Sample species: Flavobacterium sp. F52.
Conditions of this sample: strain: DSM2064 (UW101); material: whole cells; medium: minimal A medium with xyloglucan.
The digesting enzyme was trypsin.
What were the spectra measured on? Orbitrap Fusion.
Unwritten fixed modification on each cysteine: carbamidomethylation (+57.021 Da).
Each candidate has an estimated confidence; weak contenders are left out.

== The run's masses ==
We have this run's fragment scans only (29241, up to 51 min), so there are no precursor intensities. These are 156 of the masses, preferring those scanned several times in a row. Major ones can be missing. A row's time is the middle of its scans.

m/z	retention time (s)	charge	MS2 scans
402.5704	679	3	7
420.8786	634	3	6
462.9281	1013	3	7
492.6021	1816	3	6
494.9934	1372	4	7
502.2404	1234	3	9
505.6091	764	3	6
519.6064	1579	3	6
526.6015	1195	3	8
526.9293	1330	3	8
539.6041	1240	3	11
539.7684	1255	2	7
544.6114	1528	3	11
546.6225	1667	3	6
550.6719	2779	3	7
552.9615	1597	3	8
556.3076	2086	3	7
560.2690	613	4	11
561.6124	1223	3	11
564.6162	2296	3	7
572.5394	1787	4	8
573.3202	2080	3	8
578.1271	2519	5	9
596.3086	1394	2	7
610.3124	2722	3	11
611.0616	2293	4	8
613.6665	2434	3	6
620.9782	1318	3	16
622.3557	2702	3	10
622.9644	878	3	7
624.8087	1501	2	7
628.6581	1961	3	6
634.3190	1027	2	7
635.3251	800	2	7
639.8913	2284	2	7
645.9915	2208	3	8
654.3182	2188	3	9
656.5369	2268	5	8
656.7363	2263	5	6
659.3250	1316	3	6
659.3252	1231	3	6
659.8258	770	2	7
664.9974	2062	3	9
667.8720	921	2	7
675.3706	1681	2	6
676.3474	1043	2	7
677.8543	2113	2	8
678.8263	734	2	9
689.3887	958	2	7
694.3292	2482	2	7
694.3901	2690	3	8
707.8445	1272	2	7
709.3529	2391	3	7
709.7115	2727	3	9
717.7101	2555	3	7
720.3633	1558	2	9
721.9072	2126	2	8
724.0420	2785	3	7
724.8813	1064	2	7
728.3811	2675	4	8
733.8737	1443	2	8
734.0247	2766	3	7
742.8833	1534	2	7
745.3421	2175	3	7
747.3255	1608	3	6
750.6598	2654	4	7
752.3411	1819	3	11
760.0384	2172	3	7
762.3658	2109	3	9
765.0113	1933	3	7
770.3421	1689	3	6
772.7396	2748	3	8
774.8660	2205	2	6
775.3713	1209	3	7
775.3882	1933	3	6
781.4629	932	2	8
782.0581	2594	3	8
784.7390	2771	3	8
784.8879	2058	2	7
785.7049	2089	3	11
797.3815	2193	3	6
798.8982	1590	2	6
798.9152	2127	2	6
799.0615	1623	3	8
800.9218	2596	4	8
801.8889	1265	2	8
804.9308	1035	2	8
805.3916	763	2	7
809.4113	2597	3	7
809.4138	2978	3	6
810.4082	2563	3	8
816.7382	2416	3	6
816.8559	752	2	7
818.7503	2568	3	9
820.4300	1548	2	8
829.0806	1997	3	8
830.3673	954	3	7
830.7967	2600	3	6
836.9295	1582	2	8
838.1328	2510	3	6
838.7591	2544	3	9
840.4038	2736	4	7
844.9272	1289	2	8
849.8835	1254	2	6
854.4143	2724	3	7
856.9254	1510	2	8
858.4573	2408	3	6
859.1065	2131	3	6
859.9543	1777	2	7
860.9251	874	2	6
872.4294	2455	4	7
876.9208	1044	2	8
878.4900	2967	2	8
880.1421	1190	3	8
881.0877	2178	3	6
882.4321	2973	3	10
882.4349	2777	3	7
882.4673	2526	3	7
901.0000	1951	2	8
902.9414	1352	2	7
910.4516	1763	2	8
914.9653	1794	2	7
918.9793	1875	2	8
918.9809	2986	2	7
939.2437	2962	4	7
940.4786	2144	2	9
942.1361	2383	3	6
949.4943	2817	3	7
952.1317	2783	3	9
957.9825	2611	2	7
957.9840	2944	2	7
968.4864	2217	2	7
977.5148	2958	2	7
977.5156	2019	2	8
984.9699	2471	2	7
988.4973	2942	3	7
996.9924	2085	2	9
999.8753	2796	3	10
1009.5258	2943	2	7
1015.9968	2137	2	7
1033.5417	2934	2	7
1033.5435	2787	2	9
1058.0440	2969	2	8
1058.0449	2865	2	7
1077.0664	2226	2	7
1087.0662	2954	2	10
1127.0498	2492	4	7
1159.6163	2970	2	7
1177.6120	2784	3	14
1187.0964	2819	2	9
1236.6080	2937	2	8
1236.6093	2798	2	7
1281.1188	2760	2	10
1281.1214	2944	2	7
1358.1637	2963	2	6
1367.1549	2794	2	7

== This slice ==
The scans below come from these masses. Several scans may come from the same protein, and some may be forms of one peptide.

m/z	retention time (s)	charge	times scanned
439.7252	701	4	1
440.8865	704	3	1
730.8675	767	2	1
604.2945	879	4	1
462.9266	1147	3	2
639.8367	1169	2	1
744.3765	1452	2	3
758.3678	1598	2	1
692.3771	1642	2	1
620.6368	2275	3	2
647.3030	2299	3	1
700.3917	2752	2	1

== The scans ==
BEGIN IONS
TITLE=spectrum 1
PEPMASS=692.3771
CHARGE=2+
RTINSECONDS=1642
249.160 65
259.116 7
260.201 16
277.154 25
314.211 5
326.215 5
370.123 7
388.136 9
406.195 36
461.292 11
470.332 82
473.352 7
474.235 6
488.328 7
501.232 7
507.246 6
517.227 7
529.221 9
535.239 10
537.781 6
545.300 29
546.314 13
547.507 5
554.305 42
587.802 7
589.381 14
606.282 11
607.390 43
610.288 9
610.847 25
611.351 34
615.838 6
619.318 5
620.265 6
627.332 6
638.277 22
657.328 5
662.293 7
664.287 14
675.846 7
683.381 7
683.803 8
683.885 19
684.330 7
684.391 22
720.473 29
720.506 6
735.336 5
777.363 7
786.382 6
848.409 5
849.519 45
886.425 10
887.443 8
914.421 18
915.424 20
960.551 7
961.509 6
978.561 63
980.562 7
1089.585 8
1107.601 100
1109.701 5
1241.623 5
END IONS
Peaks accounted for:
y4	470.332
y5 +H	607.390
y6 +I	720.473
y7 +E	849.519
y8 +E	978.561
y9 +E	1107.601
y9++	554.305
y10++ +I	610.847
b2 +YI	277.154
b3 +E	406.195
b4 +E	535.239
b5 +E	664.287
b6 +I	777.363
b7 +H	914.421
y8-H2O	960.551
y9-H2O	1089.585
y9-H2O++	545.300
b4-H2O	517.227
a2	249.160
a4	507.246
a7	886.425
int. EEE-H2O	370.123
int. EEE	388.136
y10++ 13C	611.351
b7 13C	915.424
Leading candidate: YIEEEIHPILK
How sure: firm, 99%
Other possibilities: -
Source protein: GAF domain-containing protein (SAMN02927916_2952, A0ABY0LV37, Flavobacterium anhuiense)

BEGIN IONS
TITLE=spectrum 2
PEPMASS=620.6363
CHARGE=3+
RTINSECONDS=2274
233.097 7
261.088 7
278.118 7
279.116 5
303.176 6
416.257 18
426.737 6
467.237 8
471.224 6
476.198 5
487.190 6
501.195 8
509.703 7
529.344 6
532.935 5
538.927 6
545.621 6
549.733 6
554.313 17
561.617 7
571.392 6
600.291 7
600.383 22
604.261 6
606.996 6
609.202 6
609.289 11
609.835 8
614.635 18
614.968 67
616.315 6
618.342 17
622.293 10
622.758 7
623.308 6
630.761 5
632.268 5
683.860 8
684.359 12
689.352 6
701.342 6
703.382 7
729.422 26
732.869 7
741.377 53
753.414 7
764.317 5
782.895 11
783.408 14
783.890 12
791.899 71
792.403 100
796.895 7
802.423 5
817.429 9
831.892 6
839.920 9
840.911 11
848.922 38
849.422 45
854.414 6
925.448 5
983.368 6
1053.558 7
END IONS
Peaks accounted for:
y2 +QR	303.176
y3 +I	416.257
y4 +I	529.344
y5 +A	600.383
y6 +E	729.422
y9++ +HQI	554.313
y10++ +Q	618.342
y11++ +M	683.860
y12++ +D	741.377
y13++ +T	791.899
y14++ +N	848.922
b8++	509.703
b10++ +IE	630.761
y10-NH3++	609.835
y12-NH3++	732.869
y13-H2O++	782.895
y14-H2O++	839.920
b2-NH3	261.088
b8-NH3++	501.195
p-H2O+++	614.635
p-NH3+++	614.968
y11++ 13C	684.359
y13++ 13C	792.403
y14++ 13C	849.422
Leading candidate: YNTDMQHQIEAIIQR
How sure: firm, 99%
Other possibilities: -
Source protein: GAF domain-containing protein (SAMN02927916_2952, A0ABY0LV37, Flavobacterium anhuiense)

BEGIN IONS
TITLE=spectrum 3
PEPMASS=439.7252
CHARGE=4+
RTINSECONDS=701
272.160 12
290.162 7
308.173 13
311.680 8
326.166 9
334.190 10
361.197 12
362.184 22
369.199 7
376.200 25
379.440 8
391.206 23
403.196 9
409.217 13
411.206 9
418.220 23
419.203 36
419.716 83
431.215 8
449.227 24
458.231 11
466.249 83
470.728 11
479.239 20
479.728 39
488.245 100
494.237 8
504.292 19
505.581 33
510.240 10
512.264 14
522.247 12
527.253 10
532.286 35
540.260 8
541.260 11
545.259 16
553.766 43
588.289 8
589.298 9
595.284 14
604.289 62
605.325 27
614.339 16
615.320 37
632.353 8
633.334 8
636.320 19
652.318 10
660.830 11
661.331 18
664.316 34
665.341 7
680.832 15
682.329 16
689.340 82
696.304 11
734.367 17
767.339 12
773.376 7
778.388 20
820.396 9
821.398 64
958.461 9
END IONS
Peaks accounted for:
y3 +GHR	369.199
y4 +P	466.249
y5++ +R	311.680
y6++ +E	376.200
y7++ +S	419.716
y8++ +H	488.245
y9++ +M	553.766
y10++ +T	604.289
y10+++	403.196
y11++ +L	660.830
y12++ +G	689.340
y13+++ +H	505.581
y13++++	379.440
b7++	391.206
y4-NH3	449.227
y5-NH3	605.325
y6-NH3	734.367
y7-NH3	821.398
y7-NH3++	411.206
y8-NH3	958.461
y8-H2O++	479.239
y8-NH3++	479.728
y9-NH3++	545.259
y10-H2O++	595.284
y11-NH3++	652.318
y12-NH3++	680.832
b3-H2O	361.197
b3-NH3	362.184
b4-H2O	418.220
b4-NH3	419.203
b5-NH3	532.286
b6-H2O	632.353
b6-NH3	633.334
b9-H2O++	494.237
int. GLT	272.160
int. LHG	308.173
int. HGLT	409.217
int. HSER	510.240
Leading candidate: QLHGLTMHSERPGHR
How sure: firm, 99%
Other possibilities: -
Source protein: aldehyde dehydrogenase (NAD(+)) (SAMN02927916_3421, A0ABY0LYM7, Flavobacterium anhuiense)

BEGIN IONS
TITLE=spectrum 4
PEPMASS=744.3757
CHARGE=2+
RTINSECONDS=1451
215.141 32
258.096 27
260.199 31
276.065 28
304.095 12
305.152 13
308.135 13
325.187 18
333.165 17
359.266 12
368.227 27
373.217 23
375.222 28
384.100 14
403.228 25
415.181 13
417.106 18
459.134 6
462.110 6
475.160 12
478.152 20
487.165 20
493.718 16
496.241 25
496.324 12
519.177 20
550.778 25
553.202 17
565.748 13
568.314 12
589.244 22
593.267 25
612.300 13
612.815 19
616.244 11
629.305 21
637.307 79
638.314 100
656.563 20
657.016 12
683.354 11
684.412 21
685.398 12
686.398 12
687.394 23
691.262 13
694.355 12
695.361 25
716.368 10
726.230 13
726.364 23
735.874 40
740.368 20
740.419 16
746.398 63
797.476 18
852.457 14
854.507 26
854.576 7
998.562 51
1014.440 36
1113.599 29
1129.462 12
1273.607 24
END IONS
Peaks accounted for:
y2 +LK	260.199
y3 +V	359.266
y4 +H	496.324
y6 +TS	684.412
y7 +L	797.476
y8 +G	854.507
y10 +GS	998.562
y11 +D	1113.599
y12 +C	1273.607
y12++	637.307
b2 +TL	215.141
b7	691.262
b6-H2O	616.244
p-NH3++	735.874
Leading candidate: TLCDGSGLTSHVLK
How sure: firm, 99%
Other possibilities: -

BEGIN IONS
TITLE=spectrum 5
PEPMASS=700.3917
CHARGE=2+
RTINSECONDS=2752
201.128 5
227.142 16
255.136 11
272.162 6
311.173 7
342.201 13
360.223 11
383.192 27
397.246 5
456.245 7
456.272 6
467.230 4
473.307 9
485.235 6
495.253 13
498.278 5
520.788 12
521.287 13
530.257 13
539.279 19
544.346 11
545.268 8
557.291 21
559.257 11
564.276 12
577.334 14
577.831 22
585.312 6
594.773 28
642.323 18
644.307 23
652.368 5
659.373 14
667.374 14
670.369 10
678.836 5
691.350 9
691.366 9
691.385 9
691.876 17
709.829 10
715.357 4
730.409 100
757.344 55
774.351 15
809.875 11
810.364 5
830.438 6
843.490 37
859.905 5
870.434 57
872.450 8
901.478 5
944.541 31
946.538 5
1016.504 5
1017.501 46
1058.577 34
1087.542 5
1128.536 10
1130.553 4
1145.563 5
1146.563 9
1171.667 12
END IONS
Peaks accounted for:
y3 +NVK	360.223
y4 +L	473.307
y5 +A	544.346
y6 +D	659.373
y7 +A	730.409
y8 +I	843.490
y9 +T	944.541
y10 +N	1058.577
y11 +L	1171.667
b3 +DIL	342.201
b4 +N	456.245
b5 +T	557.291
b6 +I	670.369
y10-H2O++	520.788
y10-NH3++	521.287
y11-H2O++	577.334
y11-NH3++	577.831
b5-H2O	539.279
b6-H2O	652.368
p-H2O++	691.385
p-NH3++	691.876
Leading candidate: DILNTIADALNVK
How sure: firm, 99%
Other possibilities: -

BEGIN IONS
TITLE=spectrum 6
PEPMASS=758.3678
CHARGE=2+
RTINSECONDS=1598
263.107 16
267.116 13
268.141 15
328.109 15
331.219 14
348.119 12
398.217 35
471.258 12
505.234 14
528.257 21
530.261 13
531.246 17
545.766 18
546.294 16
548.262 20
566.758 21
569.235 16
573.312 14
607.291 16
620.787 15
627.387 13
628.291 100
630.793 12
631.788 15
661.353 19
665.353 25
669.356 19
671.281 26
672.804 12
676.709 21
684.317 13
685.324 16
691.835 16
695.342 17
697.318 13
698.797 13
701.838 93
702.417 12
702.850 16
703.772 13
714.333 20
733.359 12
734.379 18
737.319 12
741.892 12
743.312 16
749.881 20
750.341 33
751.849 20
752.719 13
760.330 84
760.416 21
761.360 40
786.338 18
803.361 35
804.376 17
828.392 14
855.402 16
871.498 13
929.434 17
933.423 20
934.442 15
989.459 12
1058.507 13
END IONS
Peaks accounted for: none
Leading candidate: unknown

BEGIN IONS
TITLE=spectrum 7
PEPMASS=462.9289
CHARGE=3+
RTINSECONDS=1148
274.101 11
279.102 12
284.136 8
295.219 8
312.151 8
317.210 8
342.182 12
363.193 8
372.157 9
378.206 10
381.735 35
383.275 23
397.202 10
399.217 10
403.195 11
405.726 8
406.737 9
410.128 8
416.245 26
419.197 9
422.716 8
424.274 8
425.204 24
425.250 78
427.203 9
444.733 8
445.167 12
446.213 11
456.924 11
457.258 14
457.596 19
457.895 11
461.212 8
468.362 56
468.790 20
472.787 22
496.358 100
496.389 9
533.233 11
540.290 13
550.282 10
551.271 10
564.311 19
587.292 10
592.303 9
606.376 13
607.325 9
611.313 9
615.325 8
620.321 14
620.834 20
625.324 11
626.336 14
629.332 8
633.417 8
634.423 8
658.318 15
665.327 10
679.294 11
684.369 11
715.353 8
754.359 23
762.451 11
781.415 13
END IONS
Peaks accounted for:
y3 +YDK	425.204
y5 +SI	625.324
y6 +E	754.359
y7++ +H	446.213
b3 +RLI	383.275
b4 +I	496.358
b5 +H	633.417
b5++	317.210
b6 +E	762.451
b6++	381.735
b7++ +S	425.250
b10++ +IYD	620.834
y10-NH3++	607.325
b7-H2O++	416.245
b8-H2O++	472.787
a4	468.362
p-H2O+++	456.924
p-NH3+++	457.258
p-NH3+++ 13C	457.596
Leading candidate: RLIIHESIYDK
How sure: firm, 99%
Other possibilities: -
Source protein: aldehyde dehydrogenase (NAD(+)) (SAMN02927916_3421, A0ABY0LYM7, Flavobacterium anhuiense)

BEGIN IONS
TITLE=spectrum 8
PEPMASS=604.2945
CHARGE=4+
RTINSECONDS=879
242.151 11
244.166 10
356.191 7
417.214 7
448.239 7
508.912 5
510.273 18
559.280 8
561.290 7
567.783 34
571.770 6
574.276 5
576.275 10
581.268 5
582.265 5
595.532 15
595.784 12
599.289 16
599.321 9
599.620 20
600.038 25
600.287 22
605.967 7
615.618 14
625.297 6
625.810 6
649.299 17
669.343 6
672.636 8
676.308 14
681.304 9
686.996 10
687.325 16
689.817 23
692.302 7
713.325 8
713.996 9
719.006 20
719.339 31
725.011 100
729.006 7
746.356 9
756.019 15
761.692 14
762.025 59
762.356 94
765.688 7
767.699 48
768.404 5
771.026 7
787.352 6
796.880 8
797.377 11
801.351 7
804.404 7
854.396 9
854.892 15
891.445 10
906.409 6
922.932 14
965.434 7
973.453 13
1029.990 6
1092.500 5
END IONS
Peaks accounted for:
y2 +PK	244.166
y5 +SET	561.290
y6 +D	676.308
y7 +K	804.404
y8 +S	891.445
y9++ +K	510.273
y10++ +D	567.783
y11++ +D	625.297
y12++ +E	689.817
y13++ +I	746.356
y14++ +T	796.880
y15++ +D	854.396
y16++ +H	922.932
y16+++	615.618
y17++ +T	973.453
y17+++	649.299
y18++ +L	1029.990
y18+++	686.996
y19+++ +N	725.011
y20+++ +Q	767.699
b2 +LQ	242.151
b3 +N	356.191
b13++	762.356
y10-NH3++	559.280
y12-NH3++	681.304
b14-NH3++	797.377
p-NH3++++	600.038
p-NH3++++ 13C	600.287
y18+++ 13C	687.325
y15++ 13C	854.892
Leading candidate: LQNLTHDTIEDDKSKDSETPK
How sure: firm, 99%
Other possibilities: -

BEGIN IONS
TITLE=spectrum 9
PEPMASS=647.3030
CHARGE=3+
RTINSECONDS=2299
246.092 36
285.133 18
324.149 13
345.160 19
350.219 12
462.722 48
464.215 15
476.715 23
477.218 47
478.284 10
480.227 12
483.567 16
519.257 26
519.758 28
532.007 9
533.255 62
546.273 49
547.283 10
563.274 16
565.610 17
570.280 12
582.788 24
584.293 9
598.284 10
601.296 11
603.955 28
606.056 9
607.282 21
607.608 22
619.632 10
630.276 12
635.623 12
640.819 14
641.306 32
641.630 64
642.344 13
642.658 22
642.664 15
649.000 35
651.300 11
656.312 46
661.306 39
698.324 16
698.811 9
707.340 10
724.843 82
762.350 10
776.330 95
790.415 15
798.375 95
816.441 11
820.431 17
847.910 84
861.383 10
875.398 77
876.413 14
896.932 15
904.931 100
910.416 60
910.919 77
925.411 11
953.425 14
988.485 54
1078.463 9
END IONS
Peaks accounted for:
y4	546.273
y5 +D	661.306
y6 +D	776.330
y7 +V	875.398
y8 +L	988.485
y9++ +H	563.274
y10++ +W	656.312
y11++ +H	724.843
y12++ +F	798.375
y13++ +V	847.910
y13+++	565.610
y14++ +N	904.931
b2 +MN	246.092
b3 +V	345.160
b7++	476.715
b8++ +L	533.255
b9++ +V	582.788
p-H2O+++	641.306
p-NH3+++	641.630
int. FH	285.133
int. HLV	350.219
int. VFHW	570.280
Leading candidate: MNVFHWHLVDDQGWR
How sure: firm, 99%
Other possibilities: -
Source protein: Hexosaminidase (SAMN02927916_2559, A0ABY0LSI7, Flavobacterium anhuiense)

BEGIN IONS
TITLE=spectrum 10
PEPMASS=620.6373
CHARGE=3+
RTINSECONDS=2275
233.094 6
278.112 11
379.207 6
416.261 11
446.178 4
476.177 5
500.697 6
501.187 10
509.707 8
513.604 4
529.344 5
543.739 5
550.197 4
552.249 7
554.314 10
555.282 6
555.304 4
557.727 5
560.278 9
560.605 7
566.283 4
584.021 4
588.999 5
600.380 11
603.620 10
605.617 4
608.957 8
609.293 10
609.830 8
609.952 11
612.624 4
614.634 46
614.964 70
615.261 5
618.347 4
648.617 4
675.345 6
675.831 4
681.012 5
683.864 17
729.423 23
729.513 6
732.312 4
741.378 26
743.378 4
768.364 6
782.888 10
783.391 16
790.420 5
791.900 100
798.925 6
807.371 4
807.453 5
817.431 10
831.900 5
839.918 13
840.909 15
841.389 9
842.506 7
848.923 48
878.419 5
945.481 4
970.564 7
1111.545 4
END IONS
Same precursor as scan 2 and at about the same time. Shared peaks include that scan's y5, y6, y9++, y10++, y11++, y12++, y13++ and y14++.
Peaks accounted for:
y3 +IQR	416.261
y4 +I	529.344
y5 +A	600.380
y6 +E	729.423
y7 +I	842.506
y8 +Q	970.564
y9++ +H	554.314
y10++ +Q	618.347
y11++ +M	683.864
y12++ +D	741.378
y13++ +T	791.900
y14++ +N	848.923
y14+++	566.283
b2 +YN	278.112
b8++	509.707
y10-NH3++	609.830
y11-NH3++	675.345
y13-H2O++	782.888
y13-NH3++	783.391
y14-H2O++	839.918
b4-H2O	476.177
b8-H2O++	500.697
b8-NH3++	501.187
b9-NH3++	557.727
p-H2O+++	614.634
p-NH3+++	614.964
int. HQI	379.207
Leading candidate: YNTDMQHQIEAIIQR
How sure: firm, 99%
Other possibilities: -
Source protein: GAF domain-containing protein (SAMN02927916_2952, A0ABY0LV37, Flavobacterium anhuiense)

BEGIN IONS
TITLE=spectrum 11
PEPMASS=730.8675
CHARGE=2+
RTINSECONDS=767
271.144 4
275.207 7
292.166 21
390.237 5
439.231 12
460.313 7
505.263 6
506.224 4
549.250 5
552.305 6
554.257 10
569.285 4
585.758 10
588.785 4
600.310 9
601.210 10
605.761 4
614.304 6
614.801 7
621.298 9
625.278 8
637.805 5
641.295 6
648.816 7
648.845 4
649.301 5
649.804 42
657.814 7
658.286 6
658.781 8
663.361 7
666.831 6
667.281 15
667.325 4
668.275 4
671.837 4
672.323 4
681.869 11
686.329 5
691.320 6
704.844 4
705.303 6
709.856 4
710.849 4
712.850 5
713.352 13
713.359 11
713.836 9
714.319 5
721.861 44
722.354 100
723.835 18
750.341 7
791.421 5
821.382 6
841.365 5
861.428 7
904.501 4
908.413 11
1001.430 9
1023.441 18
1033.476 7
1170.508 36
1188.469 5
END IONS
Peaks accounted for:
y4	460.313
y9++	552.305
y11++ +ND	666.831
b8	1001.430
b10++ +LL	614.304
b11++ +S	657.814
b9-NH3++	549.250
b11-H2O++	648.816
b11-NH3++	649.301
p-H2O++	721.861
p-NH3++	722.354
b10++ 13C	614.801
Leading candidate: QNDKERDDLLSK
How sure: good, 90%
Other possibilities: -
Likely also present: YKFDSAECADKK [z=2] - y2 275.207, b2 292.166, y3 390.237, b3 439.231, b4 554.257, y5 621.298, b5 641.295, y6 750.341, y7 821.382, y8 908.413, y9 1023.441, y10 1170.508

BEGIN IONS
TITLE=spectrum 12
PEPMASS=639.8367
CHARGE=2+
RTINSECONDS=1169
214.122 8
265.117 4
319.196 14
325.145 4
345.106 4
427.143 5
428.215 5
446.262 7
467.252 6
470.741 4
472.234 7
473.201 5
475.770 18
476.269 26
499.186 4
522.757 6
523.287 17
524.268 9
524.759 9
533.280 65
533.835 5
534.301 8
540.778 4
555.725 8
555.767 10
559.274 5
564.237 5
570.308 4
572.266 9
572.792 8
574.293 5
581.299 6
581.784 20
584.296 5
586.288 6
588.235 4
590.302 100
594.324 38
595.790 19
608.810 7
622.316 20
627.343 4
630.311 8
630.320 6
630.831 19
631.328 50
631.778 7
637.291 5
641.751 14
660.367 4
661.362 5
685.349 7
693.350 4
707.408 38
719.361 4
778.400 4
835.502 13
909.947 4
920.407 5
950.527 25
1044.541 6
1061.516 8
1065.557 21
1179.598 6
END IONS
Peaks accounted for:
y3 +TAK	319.196
y5 +GF	523.287
y6 +A	594.324
y7 +L	707.408
y8 +K	835.502
y9 +D	950.527
y9++	475.770
y10 +N(deam)	1065.557
y10++	533.280
y11 +N	1179.598
y11++	590.302
b5	572.266
b6 +L	685.349
b10	1061.516
y9-NH3++	467.252
y11-H2O++	581.299
y11-NH3++	581.784
b4-NH3	427.143
b9-NH3++	472.234
b10-NH3++	522.757
p-H2O++	630.831
p-NH3++	631.328
int. NN(deam)D	345.106
int. NN(deam)DK	473.201
Leading candidate: VNN(deam)DKLAGFTAK
How sure: firm, 99%
Other possibilities: -

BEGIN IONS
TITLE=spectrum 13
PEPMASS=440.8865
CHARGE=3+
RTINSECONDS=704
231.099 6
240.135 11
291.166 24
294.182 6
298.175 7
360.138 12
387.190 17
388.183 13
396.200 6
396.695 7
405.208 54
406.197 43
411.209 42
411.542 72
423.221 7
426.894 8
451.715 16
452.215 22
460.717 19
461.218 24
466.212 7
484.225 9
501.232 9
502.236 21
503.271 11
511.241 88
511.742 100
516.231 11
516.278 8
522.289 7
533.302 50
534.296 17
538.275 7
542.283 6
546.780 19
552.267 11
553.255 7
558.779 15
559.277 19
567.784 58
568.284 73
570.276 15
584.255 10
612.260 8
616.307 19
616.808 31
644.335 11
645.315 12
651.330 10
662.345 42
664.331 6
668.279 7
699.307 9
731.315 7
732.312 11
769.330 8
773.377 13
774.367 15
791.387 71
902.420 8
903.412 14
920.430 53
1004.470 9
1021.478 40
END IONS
Peaks accounted for: none
Leading candidate: none found
Part of the spectrum fits: SPLTEEEKNSGK [z=3] - y3 291.166, b3 298.175, y4 405.208, y5 533.302, y6 662.345, y7 791.387, y8 920.430, y9 1021.478

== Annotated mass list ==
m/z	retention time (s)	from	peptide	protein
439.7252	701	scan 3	QLHGLTMHSERPGHR	aldehyde dehydrogenase (NAD(+)) (A0ABY0LYM7)
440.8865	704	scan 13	not assigned	-
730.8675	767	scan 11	QNDKERDDLLSK	-
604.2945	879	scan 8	LQNLTHDTIEDDKSKDSETPK	-
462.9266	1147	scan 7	RLIIHESIYDK	aldehyde dehydrogenase (NAD(+)) (A0ABY0LYM7)
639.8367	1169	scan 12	VNN(deam)DKLAGFTAK	-
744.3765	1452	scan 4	TLCDGSGLTSHVLK	-
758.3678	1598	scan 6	not assigned	-
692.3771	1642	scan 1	YIEEEIHPILK	GAF domain-containing protein (A0ABY0LV37)
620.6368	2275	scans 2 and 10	YNTDMQHQIEAIIQR	GAF domain-containing protein (A0ABY0LV37)
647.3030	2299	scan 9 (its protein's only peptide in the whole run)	MNVFHWHLVDDQGWR	Hexosaminidase (A0ABY0LSI7) (rests on one peptide)
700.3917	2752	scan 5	DILNTIADALNVK	-

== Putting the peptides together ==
- Scans 1, 2 and 10: 2 peptides of GAF domain-containing protein (SAMN02927916_2952, A0ABY0LV37, Flavobacterium anhuiense). These scans cover residues 396-410 and 526-536 of its 789 residues.
- Scans 3 and 7: 2 peptides of aldehyde dehydrogenase (NAD(+)) (SAMN02927916_3421, A0ABY0LYM7, Flavobacterium anhuiense). These scans cover residues 136-150 and 308-318 of its 517 residues.